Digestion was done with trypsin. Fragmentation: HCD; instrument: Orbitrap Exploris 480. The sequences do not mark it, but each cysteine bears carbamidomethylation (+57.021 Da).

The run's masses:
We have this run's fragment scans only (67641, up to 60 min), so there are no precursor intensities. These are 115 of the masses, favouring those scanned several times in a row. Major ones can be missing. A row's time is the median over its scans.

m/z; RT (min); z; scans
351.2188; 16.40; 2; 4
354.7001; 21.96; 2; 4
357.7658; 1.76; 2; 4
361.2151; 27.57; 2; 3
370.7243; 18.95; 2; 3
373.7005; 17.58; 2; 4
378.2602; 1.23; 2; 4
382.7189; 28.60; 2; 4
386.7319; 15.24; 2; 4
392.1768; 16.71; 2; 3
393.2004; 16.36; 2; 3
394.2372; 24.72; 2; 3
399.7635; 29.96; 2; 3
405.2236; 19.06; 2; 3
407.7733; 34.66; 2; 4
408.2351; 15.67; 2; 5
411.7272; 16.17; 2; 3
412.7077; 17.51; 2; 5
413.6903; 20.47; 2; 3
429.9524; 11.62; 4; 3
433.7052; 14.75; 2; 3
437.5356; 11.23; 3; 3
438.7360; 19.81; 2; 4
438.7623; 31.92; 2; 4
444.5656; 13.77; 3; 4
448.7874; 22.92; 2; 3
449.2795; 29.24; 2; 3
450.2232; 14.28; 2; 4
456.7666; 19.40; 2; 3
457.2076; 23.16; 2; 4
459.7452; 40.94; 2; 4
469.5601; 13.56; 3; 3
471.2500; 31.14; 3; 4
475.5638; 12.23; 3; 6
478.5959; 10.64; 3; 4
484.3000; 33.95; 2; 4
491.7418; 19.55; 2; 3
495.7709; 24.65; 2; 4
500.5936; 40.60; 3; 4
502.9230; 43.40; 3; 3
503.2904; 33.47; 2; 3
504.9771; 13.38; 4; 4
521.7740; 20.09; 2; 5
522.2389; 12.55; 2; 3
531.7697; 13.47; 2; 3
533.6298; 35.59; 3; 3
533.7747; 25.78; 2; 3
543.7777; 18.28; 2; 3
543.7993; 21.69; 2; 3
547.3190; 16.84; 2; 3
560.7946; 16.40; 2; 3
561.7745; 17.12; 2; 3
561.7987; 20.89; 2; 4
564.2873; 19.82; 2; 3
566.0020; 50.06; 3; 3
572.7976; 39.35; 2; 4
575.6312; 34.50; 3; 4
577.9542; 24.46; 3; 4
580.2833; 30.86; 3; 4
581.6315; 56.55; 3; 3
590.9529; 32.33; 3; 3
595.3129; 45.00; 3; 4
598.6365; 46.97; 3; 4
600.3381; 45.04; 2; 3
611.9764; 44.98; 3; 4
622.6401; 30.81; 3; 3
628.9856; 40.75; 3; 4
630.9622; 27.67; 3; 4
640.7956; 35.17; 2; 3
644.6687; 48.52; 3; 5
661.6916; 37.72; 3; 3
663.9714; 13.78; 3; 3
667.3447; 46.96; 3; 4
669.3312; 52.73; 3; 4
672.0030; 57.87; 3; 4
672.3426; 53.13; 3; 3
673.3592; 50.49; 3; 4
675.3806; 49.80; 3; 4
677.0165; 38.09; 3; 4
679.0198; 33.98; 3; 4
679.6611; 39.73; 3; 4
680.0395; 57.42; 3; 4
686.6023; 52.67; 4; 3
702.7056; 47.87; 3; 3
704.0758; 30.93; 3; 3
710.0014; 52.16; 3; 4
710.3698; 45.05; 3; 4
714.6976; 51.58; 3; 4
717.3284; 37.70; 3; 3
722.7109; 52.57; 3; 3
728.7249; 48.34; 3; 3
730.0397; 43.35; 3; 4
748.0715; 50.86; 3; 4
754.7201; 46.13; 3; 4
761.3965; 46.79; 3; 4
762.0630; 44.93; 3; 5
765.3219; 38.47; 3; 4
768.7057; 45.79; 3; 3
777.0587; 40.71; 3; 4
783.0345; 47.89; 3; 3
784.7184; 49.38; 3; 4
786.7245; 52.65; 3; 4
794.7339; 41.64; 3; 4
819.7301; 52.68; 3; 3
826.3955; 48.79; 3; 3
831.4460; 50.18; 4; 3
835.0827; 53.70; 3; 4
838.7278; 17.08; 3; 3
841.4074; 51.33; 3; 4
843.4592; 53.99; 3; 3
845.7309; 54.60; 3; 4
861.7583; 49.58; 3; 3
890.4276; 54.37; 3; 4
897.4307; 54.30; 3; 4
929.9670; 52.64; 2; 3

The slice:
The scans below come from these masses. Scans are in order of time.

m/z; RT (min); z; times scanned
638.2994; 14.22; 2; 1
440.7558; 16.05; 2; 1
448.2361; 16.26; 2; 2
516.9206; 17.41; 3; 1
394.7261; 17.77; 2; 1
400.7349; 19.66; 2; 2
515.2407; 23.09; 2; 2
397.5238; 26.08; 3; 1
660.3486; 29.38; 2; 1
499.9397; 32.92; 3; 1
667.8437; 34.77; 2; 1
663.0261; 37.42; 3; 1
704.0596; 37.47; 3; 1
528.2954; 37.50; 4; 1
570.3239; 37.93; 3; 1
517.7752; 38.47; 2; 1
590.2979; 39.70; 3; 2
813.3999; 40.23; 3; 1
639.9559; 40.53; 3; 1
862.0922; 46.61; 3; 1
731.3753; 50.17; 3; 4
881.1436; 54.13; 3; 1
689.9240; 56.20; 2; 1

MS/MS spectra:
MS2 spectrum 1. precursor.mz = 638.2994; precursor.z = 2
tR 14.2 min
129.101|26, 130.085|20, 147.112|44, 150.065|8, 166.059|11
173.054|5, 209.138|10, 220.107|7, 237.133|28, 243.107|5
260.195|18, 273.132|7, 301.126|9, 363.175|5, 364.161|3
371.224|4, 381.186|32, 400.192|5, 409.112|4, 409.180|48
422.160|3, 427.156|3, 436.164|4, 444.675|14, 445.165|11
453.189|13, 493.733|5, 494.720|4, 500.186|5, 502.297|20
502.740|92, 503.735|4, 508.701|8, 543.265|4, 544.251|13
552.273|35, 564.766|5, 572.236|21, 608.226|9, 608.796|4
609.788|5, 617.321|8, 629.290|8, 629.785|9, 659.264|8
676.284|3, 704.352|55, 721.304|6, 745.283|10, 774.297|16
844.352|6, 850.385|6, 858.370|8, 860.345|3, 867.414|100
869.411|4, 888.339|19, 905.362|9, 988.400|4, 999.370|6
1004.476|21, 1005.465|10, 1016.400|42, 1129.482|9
ID: GDVHYSDNQIK
Confidence: high
Peak annotations:
147.112  y1+ +K
260.195  y2+ +I
502.297  y4+ +NQ
617.321  y5+ +D
704.352  y6+ +S
867.414  y7+ +Y
1004.476  y8+ +H
502.740  y8++
552.273  y9++ +V
609.788  y10++ +D
173.054  b2+ +GD
409.180  b4+ +VH
774.297  b7+ +YSD
888.339  b8+ +N
444.675  b8++
1016.400  b9+ +Q
508.701  b9++
1129.482  b10+ +I
129.101  y1-H2O+
130.085  y1-NH3+
371.224  y3-NH3+
850.385  y7-NH3+
493.733  y8-H2O++
543.265  y9-H2O++
436.164  b8-NH3++
999.370  b9-NH3+
500.186  b9-NH3++
381.186  a4+
860.345  a8+
988.400  a9+
629.290  precursor-H2O++
629.785  precursor-NH3++
209.138  VH-CO internal
237.133  VH internal
243.107  NQ internal
273.132  HY-CO internal
301.126  HY internal
400.192  VHY internal
445.165  SDNQ internal

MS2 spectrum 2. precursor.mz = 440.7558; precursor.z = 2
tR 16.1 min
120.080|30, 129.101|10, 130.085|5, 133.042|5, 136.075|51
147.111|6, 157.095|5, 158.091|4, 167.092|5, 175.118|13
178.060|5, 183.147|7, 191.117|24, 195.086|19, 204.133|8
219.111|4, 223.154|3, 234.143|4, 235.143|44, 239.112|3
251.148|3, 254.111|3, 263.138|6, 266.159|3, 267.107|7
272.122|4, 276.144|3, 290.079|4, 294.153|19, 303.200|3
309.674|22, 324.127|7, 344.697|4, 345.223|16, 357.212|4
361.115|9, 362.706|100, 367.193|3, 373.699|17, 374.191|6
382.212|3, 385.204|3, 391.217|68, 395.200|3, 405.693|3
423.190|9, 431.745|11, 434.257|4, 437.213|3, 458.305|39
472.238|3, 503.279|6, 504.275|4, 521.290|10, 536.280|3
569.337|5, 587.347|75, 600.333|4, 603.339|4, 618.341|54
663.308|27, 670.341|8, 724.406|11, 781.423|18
ID: VGHELGLR
Confidence: fairly high
Peak annotations:
175.118  y1+ +R
345.223  y3+ +GL
458.305  y4+ +L
587.347  y5+ +E
724.406  y6+ +H
362.706  y6++
781.423  y7+ +G
391.217  y7++
157.095  b2+ +VG
294.153  b3+ +H
423.190  b4+ +E
536.280  b5+ +L
158.091  y1-NH3+
569.337  y5-H2O+
382.212  y7-H2O++
276.144  b3-H2O+
129.101  a2+
266.159  a3+
395.200  a4+
431.745  precursor-H2O++
167.092  GH-CO internal
195.086  GH internal
239.112  HE-CO internal
267.107  HE internal
324.127  GHE internal
437.213  GHEL internal

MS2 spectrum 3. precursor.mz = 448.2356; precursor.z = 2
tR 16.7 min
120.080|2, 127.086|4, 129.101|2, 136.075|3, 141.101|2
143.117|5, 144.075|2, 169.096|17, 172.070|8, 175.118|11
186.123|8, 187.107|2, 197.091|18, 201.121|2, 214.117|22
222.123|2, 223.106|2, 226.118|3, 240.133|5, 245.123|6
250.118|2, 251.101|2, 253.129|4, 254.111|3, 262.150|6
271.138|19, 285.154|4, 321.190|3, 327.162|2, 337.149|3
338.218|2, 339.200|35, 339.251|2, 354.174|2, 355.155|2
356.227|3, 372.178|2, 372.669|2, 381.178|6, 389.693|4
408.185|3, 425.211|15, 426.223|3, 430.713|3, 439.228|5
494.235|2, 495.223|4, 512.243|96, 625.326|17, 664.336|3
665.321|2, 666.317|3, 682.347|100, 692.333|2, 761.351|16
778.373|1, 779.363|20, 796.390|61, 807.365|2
ID: VNGLSYSR
Confidence: high
Peak annotations:
175.118  y1+ +R
262.150  y2+ +S
425.211  y3+ +Y
512.243  y4+ +S
625.326  y5+ +L
682.347  y6+ +G
796.390  y7+ +N
214.117  b2+ +VN
271.138  b3+ +G
245.123  y2-NH3+
408.185  y3-NH3+
494.235  y4-H2O+
664.336  y6-H2O+
665.321  y6-NH3+
778.373  y7-H2O+
779.363  y7-NH3+
389.693  y7-H2O++
197.091  b2-NH3+
253.129  b3-H2O+
254.111  b3-NH3+
186.123  a2+
439.228  precursor-H2O++
144.075  NG-CO internal
172.070  NG internal
201.121  LS internal
223.106  SY-CO internal
251.101  SY internal
285.154  NGL internal
136.075  imm(Y)

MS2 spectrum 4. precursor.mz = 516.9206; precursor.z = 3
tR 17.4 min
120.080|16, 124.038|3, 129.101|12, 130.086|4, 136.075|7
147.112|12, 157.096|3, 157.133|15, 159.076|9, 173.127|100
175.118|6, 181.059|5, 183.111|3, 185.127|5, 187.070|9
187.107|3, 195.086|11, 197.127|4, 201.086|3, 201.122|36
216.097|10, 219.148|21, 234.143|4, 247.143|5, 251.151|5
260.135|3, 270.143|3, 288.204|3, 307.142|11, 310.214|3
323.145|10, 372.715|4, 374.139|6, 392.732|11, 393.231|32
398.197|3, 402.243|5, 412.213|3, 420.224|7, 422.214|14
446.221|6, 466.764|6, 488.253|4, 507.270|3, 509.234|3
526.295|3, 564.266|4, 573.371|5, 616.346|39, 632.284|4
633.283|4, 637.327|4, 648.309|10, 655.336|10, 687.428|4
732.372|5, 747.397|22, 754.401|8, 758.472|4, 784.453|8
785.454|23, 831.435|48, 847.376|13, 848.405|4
ID: GHQVPEM[+15.9949]VEELHK
Confidence: fairly high
Peak annotations:
147.112  y1+ +K
526.295  y4+ +ELH
655.336  y5+ +E
754.401  y6+ +V
564.266  y9++ +PEM[+15.9949]
195.086  b2+ +GH
323.145  b3+ +Q
422.214  b4+ +V
260.135  b5++ +P
648.309  b6+ +E
633.283  b11++
129.101  y1-H2O+
130.086  y1-NH3+
637.327  y5-H2O+

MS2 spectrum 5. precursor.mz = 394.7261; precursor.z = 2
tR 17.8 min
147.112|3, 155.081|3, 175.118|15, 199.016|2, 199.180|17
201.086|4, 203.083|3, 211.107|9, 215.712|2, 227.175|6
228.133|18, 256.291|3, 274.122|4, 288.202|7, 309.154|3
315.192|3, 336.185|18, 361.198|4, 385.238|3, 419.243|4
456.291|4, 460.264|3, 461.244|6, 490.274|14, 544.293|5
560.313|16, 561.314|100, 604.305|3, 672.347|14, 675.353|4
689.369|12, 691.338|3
ID: VQAAMLR
Confidence: high
Peak annotations:
175.118  y1+ +R
288.202  y2+ +L
419.243  y3+ +M
490.274  y4+ +A
561.314  y5+ +A
689.369  y6+ +Q
228.133  b2+ +VQ
544.293  y5-NH3+
672.347  y6-NH3+
211.107  b2-NH3+
203.083  AM internal
274.122  AAM internal

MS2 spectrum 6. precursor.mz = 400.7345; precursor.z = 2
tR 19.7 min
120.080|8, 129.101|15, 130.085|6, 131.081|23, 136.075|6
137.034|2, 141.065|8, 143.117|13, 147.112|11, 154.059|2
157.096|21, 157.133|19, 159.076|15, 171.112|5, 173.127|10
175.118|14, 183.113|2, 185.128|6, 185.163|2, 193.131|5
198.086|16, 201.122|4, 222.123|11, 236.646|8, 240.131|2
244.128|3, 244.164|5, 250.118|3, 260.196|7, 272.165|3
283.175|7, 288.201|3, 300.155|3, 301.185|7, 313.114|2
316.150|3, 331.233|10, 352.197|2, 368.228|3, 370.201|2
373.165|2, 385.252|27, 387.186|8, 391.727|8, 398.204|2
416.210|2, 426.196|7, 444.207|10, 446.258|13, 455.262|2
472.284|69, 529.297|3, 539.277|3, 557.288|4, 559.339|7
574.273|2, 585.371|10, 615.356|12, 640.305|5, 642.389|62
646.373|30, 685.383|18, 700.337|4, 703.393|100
ID: GTGISPLR
Confidence: fairly high
Peak annotations:
175.118  y1+ +R
288.201  y2+ +L
385.252  y3+ +P
472.284  y4+ +S
236.646  y4++
585.371  y5+ +I
642.389  y6+ +G
159.076  b2+ +GT
416.210  b5+ +GIS
368.228  y3-NH3+
455.262  y4-NH3+
141.065  b2-H2O+
198.086  b3-H2O+
398.204  b5-H2O+
131.081  a2+
391.727  precursor-H2O++

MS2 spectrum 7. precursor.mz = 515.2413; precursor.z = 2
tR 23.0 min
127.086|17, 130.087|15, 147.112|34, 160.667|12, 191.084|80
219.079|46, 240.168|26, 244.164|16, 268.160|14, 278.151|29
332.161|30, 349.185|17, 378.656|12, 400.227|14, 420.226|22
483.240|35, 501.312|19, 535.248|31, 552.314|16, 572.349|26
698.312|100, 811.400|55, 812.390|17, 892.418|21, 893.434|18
ID: MSIYDAAMK
Confidence: high
Peak annotations:
147.112  y1+ +K
278.151  y2+ +M
349.185  y3+ +A
420.226  y4+ +A
535.248  y5+ +D
698.312  y6+ +Y
811.400  y7+ +I
219.079  b2+ +MS
332.161  b3+ +I
130.087  y1-NH3+
191.084  a2+

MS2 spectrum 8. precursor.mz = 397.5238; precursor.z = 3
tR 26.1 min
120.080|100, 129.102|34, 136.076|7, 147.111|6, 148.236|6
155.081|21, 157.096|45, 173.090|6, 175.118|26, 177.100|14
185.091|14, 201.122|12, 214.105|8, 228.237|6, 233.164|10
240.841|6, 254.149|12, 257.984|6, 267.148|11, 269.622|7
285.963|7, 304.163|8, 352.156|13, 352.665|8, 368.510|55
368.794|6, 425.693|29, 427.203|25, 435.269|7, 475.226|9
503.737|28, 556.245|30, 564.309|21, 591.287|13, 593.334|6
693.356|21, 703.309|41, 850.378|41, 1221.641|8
ID: SPGVFFEHDR
Confidence: high
Peak annotations:
175.118  y1+ +R
427.203  y3+ +HD
214.105  y3++
556.245  y4+ +E
703.309  y5+ +F
352.156  y5++
850.378  y6+ +F
425.693  y6++
475.226  y7++ +V
503.737  y8++ +G
368.510  y9+++ +P
185.091  b2+ +SP
269.622  y4-H2O++
157.096  a2+
155.081  PG internal
254.149  PGV internal
304.163  GVF internal
120.080  imm(F)

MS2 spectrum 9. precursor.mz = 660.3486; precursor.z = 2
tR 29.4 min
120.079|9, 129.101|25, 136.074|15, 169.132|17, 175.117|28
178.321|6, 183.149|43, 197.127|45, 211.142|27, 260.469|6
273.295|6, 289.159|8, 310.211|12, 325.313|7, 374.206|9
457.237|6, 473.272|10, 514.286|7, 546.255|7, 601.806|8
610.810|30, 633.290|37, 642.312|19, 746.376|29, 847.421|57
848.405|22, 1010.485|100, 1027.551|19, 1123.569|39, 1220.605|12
ID: VPIYTLSANGER
Confidence: high
Peak annotations:
175.117  y1+ +R
546.255  y5+
633.290  y6+ +S
746.376  y7+ +L
847.421  y8+ +T
1010.485  y9+ +Y
1123.569  y10+ +I
1220.605  y11+ +P
610.810  y11++
197.127  b2+ +VP
310.211  b3+ +I
473.272  b4+ +Y
601.806  y11-H2O++
169.132  a2+
183.149  PI-CO internal
211.142  PI internal
374.206  PIY internal
136.074  imm(Y)

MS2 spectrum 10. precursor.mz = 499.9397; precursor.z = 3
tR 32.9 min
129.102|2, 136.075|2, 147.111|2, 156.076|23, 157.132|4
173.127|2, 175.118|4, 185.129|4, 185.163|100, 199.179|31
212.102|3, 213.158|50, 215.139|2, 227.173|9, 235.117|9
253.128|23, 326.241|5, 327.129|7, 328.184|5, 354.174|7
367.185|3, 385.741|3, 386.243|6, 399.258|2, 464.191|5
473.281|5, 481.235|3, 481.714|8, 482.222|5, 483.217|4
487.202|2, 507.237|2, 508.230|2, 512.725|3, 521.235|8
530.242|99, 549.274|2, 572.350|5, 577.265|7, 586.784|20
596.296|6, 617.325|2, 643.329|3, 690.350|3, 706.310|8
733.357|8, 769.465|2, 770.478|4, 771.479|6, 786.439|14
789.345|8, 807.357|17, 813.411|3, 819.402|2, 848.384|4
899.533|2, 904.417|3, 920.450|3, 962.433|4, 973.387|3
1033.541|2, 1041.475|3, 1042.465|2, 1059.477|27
ID: IVILPNDHLETPH
Confidence: high
Peak annotations:
156.076  y1+ +H
253.128  y2+ +P
354.174  y3+ +T
483.217  y4+ +E
596.296  y5+ +L
733.357  y6+ +H
367.185  y6++
848.384  y7+ +D
962.433  y8+ +N
481.714  y8++
1059.477  y9+ +P
530.242  y9++
586.784  y10++ +L
643.329  y11++ +I
213.158  b2+ +IV
326.241  b3+ +I
235.117  y2-H2O+
1041.475  y9-H2O+
521.235  y9-H2O++
185.163  a2+
199.179  IL-CO internal
212.102  PN internal
227.173  IL internal
327.129  PND internal
481.235  HLET internal
577.265  PNDHL internal
706.310  PNDHLE internal

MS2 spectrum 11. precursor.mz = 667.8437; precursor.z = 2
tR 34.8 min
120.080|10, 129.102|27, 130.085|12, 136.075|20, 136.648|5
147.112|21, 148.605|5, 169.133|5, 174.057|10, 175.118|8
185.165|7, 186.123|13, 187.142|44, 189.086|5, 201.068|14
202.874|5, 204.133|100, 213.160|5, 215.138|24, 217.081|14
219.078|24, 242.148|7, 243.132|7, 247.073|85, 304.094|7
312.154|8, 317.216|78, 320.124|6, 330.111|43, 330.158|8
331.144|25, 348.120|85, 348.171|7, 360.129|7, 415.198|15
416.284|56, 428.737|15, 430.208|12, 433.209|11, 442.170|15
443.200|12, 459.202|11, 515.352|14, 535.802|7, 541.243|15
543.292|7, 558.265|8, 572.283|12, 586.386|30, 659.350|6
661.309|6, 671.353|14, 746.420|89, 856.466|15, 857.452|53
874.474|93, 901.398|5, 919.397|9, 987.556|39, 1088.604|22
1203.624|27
ID: MDTLQCAVVLGK
Confidence: high
Peak annotations:
147.112  y1+ +K
204.133  y2+ +G
317.216  y3+ +L
416.284  y4+ +V
515.352  y5+ +V
586.386  y6+ +A
746.420  y7+ +C
874.474  y8+ +Q
987.556  y9+ +L
1088.604  y10+ +T
1203.624  y11+ +D
247.073  b2+ +MD
348.120  b3+ +T
919.397  b8+
129.102  y1-H2O+
130.085  y1-NH3+
186.123  y2-H2O+
857.452  y8-NH3+
535.802  y10-H2O++
330.111  b3-H2O+
219.078  a2+
320.124  a3+
185.165  VL-CO internal
187.142  TL-CO internal
189.086  DT-CO internal
213.160  VL internal
215.138  TL internal
217.081  DT internal
242.148  LQ internal
331.144  CAV internal
360.129  QCA internal
430.208  CAVV internal
459.202  QCAV internal

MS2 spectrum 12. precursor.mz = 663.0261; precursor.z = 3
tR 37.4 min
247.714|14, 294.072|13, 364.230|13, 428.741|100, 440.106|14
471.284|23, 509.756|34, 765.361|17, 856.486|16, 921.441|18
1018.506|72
ID: LLHIHQNIPGVMMEINK
Confidence: fairly high
Peak annotations:
765.361  y6+
921.441  y8+ +GV
1018.506  y9+ +P
509.756  y9++
364.230  b3+ +LLH
856.486  b7+
428.741  b7++

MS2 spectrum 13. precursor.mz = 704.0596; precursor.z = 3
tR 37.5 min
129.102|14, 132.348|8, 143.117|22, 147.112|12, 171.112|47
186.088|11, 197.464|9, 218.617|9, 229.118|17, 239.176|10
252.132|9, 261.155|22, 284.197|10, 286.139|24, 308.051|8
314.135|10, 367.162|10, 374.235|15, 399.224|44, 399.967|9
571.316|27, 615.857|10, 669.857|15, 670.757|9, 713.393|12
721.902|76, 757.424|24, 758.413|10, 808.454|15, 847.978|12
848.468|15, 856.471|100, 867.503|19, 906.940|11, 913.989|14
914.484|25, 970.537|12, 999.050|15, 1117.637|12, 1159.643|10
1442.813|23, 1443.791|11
ID: LGLDPTAPDIHLGHTVVLNK
Confidence: high
Peak annotations:
147.112  y1+ +K
261.155  y2+ +N
374.235  y3+ +L
867.503  y8+
1117.637  y10+ +HL
1442.813  y13+ +PDI
721.902  y13++
757.424  y14++ +A
856.471  y16++ +PT
913.989  y17++ +D
970.537  y18++ +L
999.050  y19++ +G
171.112  b2+ +LG
284.197  b3+ +L
399.224  b4+ +D
129.102  y1-H2O+
713.393  y13-NH3++
847.978  y16-NH3++
143.117  a2+
229.118  LD internal
286.139  GLD internal
314.135  DPT internal
914.484  y17++ isotope

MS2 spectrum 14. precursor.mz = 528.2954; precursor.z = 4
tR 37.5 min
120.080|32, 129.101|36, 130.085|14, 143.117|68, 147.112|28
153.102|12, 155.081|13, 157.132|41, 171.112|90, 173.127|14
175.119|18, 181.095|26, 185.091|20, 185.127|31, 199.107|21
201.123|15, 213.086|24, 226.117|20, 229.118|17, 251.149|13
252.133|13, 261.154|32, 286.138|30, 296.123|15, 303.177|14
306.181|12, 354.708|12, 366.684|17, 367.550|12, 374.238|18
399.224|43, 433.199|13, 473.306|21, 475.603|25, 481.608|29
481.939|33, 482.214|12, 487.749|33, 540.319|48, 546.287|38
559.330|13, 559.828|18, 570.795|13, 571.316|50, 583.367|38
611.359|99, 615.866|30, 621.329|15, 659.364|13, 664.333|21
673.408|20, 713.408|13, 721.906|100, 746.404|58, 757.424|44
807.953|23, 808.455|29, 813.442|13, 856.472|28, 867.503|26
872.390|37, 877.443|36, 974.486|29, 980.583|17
The same neutral mass as scan 13, at another charge and at about the same time. Recurring here: that scan's b4+, y1+, y2+, y3+, y8+, y13++, y14++ and y16++.
ID: LGLDPTAPDIHLGHTVVLNK
Confidence: high
Peak annotations:
147.112  y1+ +K
261.154  y2+ +N
374.238  y3+ +L
473.306  y4+ +V
867.503  y8+
980.583  y9+ +L
559.330  y10++ +H
615.866  y11++ +I
721.906  y13++ +PD
481.608  y13+++
757.424  y14++ +A
807.953  y15++ +T
856.472  y16++ +P
571.316  y16+++
171.112  b2+ +LG
399.224  b4+ +LD
129.101  y1-H2O+
130.085  y1-NH3+
153.102  b2-H2O+
143.117  a2+
286.138  GLD internal
481.939  y13+++ isotope
559.828  y10++ isotope
808.455  y15++ isotope

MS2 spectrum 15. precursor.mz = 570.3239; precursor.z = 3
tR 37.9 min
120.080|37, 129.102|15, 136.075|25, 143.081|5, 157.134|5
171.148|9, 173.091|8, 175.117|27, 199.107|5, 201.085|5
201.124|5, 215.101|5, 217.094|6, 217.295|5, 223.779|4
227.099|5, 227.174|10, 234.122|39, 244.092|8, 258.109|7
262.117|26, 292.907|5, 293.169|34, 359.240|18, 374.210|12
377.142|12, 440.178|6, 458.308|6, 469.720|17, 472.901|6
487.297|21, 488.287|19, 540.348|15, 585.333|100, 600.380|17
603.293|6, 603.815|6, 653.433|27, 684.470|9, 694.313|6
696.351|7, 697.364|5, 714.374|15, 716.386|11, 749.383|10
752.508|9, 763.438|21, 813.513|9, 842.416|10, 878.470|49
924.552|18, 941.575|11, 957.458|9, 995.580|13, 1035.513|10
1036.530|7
ID: KGLQLLVDGAEPEAIR
Confidence: high
Peak annotations:
175.117  y1+ +R
359.240  y3+ +AI
488.287  y4+ +E
585.333  y5+ +P
293.169  y5++
714.374  y6+ +E
957.458  y9+ +DGA
540.348  b5+
653.433  b6+ +L
752.508  b7+ +V
924.552  b9+ +DG
995.580  b10+ +A
244.092  DGA internal
258.109  GAE internal

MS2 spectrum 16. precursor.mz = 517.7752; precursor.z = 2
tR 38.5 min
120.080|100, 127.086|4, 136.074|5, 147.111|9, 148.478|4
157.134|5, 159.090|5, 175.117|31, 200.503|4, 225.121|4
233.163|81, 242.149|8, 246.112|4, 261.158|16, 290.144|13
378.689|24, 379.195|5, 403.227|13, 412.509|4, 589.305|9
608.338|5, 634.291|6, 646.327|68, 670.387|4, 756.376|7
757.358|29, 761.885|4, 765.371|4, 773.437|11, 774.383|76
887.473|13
ID: FLQGWLDR
Confidence: high
Peak annotations:
175.117  y1+ +R
290.144  y2+ +D
403.227  y3+ +L
589.305  y4+ +W
646.327  y5+ +G
774.383  y6+ +Q
887.473  y7+ +L
261.158  b2+ +FL
756.376  y6-H2O+
757.358  y6-NH3+
378.689  y6-H2O++
233.163  a2+
242.149  LQ internal
120.080  imm(F)
159.090  imm(W)

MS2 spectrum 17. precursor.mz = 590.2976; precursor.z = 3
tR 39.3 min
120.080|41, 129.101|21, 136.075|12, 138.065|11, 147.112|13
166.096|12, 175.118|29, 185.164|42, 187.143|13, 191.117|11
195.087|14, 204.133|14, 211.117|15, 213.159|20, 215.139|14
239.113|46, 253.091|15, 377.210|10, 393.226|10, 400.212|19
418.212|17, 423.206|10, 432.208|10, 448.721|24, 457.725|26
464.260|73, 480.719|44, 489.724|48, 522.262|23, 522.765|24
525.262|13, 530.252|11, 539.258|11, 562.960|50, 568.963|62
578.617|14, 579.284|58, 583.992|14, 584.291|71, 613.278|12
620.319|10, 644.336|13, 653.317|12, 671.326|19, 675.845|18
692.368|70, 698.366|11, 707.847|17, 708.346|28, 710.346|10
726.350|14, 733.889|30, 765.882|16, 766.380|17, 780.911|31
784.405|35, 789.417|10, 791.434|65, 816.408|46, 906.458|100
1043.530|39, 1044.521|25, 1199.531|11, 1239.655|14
ID: HTVQM[+15.9949]LHDVLDAFAR
Confidence: high
Peak annotations:
175.118  y1+ +R
393.226  y3+ +FA
464.260  y4+ +A
579.284  y5+ +D
692.368  y6+ +L
791.434  y7+ +V
906.458  y8+ +D
1043.530  y9+ +H
522.262  y9++
765.882  y13++
816.408  y14++ +T
239.113  b2+ +HT
613.278  b5+ +VQM[+15.9949]
726.350  b6+ +L
432.208  b7++ +H
489.724  b8++ +D
539.258  b9++ +V
653.317  b11++ +LD
707.847  y12-NH3++
733.889  y13-CH4SO++
784.405  y14-CH4SO++
708.346  b6-H2O+
423.206  b7-H2O++
480.719  b8-H2O++
530.252  b9-H2O++
211.117  a2+
698.366  a6+
568.963  precursor-CH4SO+++
584.291  precursor-H2O+++
185.164  VL-CO internal
213.159  VL internal
253.091  HD internal
120.080  imm(F)
522.765  y9++ isotope
766.380  y13++ isotope

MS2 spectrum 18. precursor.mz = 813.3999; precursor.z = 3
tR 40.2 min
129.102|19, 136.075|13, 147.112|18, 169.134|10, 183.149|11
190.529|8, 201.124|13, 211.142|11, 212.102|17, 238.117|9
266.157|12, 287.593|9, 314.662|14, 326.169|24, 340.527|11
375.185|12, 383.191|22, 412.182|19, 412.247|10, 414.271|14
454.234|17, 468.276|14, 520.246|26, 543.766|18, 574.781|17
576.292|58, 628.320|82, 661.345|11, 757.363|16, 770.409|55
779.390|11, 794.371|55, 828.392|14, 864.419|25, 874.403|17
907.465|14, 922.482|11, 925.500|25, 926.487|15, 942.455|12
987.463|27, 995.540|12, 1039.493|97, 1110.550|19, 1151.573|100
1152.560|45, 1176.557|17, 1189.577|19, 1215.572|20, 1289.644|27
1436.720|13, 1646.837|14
ID: unassigned

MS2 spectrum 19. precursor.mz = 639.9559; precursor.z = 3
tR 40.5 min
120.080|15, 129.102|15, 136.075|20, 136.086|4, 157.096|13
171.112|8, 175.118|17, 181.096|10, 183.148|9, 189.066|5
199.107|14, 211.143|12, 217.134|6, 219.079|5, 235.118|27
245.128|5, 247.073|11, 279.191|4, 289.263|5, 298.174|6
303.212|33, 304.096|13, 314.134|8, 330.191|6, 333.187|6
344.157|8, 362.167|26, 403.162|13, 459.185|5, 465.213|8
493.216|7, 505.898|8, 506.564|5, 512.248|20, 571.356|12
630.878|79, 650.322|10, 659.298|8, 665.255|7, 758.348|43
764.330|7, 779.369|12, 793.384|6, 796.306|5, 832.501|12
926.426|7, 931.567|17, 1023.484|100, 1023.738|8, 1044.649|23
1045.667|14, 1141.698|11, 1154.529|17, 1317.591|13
ID: VGMDPTYMPFEMTDKR
Confidence: high
Peak annotations:
175.118  y1+ +R
303.212  y2+ +K
650.322  y5+ +MTD
779.369  y6+ +E
926.426  y7+ +F
1023.484  y8+ +P
512.248  y8++
1154.529  y9+ +M
1317.591  y10+ +Y
659.298  y10++
758.348  y12++ +PT
157.096  b2+ +VG
403.162  b4+ +MD
764.330  b7+ +PTY
129.102  a2+
171.112  PT-CO internal
181.096  PT-H2O internal
189.066  GM internal
199.107  PT internal
217.134  PF-CO internal
219.079  MD-CO internal
245.128  PF internal
247.073  MD internal
304.096  GMD internal
314.134  DPT internal
344.157  PTY-H2O internal
362.167  PTY internal
120.080  imm(F)
136.075  imm(Y)

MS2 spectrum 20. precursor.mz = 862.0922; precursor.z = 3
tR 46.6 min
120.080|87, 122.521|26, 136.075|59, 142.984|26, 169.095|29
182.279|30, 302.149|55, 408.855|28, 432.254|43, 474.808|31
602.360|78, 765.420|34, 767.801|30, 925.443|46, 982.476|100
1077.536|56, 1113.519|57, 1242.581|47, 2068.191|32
ID: ATFLDDNGKPAVLQMGCYGIGVTR isolated at M+1
Confidence: fairly high
Peak annotations:
432.254  y4+
602.360  y6+ +GI
765.420  y7+ +Y
925.443  y8+ +C
982.476  y9+ +G
1113.519  y10+ +M
302.149  b3-H2O+
169.095  PA internal
120.080  imm(F)
136.075  imm(Y)

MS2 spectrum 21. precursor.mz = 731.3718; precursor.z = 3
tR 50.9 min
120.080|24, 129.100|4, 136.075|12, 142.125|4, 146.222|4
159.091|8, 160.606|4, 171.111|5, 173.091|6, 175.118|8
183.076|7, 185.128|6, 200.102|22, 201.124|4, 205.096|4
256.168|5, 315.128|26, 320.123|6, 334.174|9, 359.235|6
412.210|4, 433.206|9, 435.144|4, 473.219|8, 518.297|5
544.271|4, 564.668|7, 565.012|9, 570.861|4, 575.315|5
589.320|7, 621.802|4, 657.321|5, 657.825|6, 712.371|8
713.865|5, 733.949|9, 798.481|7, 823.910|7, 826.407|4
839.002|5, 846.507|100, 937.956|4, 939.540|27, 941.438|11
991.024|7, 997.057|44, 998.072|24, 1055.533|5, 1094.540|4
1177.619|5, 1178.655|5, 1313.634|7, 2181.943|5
ID: LGFDLGYIASTLN[+0.9840]NHTDIAR
Confidence: fairly high
Peak annotations:
175.118  y1+ +R
359.235  y3+ +IA
575.315  y5+ +TD
712.371  y6+ +H
826.407  y7+ +N
941.438  y8+ +N[+0.9840]
621.802  y11++ +STL
1313.634  y12+ +A
657.321  y12++
713.865  y13++ +I
823.910  y15++ +GY
937.956  y17++ +DL
171.111  b2+ +LG
433.206  b4+ +FD
320.123  GFD internal
334.174  LGY internal
120.080  imm(F)
136.075  imm(Y)
657.825  y12++ isotope

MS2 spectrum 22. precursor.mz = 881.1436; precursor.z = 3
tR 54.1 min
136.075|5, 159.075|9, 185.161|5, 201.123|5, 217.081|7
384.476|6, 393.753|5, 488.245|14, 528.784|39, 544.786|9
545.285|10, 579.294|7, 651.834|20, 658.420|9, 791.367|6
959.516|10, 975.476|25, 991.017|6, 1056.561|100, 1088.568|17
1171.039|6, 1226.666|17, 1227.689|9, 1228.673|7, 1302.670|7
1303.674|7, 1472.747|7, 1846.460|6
ID: LQEHAPDIAIVDLGLPGEDGLSLIR
Confidence: fairly high
Peak annotations:
658.420  y6+
959.516  y9+ +GED
1056.561  y10+ +P
528.784  y10++
1226.666  y12+ +GL
791.367  b7+
975.476  b9+ +IA
488.245  b9++
1088.568  b10+ +I
544.786  b10++
1302.670  b12+ +VD
651.834  b12++
1472.747  b14+ +LG
201.123  LS internal
545.285  b10++ isotope
1303.674  b12+ isotope

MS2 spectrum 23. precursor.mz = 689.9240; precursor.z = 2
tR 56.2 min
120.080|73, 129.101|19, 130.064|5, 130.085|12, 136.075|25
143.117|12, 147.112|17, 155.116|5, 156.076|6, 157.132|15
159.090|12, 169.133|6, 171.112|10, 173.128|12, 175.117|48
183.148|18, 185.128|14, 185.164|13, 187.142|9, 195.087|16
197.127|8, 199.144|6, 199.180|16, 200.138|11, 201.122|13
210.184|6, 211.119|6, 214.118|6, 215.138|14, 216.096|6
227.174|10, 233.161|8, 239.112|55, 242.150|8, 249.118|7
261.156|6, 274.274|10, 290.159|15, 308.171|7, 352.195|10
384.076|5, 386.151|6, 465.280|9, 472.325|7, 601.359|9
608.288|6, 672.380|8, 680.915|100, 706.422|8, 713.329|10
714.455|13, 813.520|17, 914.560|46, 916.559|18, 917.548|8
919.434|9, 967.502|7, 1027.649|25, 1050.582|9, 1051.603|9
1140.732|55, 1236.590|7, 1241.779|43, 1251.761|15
ID: HTLITVLEALLR
Confidence: high
Peak annotations:
175.117  y1+ +R
472.325  y4+ +ALL
601.359  y5+ +E
714.455  y6+ +L
813.520  y7+ +V
914.560  y8+ +T
1027.649  y9+ +I
1140.732  y10+ +L
1241.779  y11+ +T
239.112  b2+ +HT
352.195  b3+ +L
465.280  b4+ +I
211.119  a2+
680.915  precursor-H2O++
157.132  AL-CO internal
173.128  TV-CO internal
185.128  AL internal
187.142  TL-CO internal
197.127  TL-H2O internal
199.180  LI-CO internal
201.122  TV internal
215.138  TL internal
227.174  LI internal

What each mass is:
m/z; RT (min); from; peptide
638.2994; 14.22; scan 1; GDVHYSDNQIK
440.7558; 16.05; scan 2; VGHELGLR
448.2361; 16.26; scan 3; VNGLSYSR
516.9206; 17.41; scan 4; GHQVPEM[+15.9949]VEELHK
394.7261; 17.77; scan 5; VQAAMLR
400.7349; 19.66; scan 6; GTGISPLR
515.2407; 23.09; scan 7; MSIYDAAMK
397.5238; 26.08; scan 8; SPGVFFEHDR
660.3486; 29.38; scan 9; VPIYTLSANGER
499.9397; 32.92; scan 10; IVILPNDHLETPH
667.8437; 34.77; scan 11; MDTLQCAVVLGK
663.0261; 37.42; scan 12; LLHIHQNIPGVMMEINK
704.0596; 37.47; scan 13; LGLDPTAPDIHLGHTVVLNK
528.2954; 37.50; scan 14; LGLDPTAPDIHLGHTVVLNK
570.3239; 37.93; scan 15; KGLQLLVDGAEPEAIR
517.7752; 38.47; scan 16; FLQGWLDR
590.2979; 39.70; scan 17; HTVQM[+15.9949]LHDVLDAFAR
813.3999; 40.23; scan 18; unassigned
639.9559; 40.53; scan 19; VGMDPTYMPFEMTDKR
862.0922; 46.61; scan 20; ATFLDDNGKPAVLQMGCYGIGVTR isolated at M+1
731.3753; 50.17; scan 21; LGFDLGYIASTLN[+0.9840]NHTDIAR
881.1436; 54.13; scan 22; LQEHAPDIAIVDLGLPGEDGLSLIR
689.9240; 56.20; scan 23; HTLITVLEALLR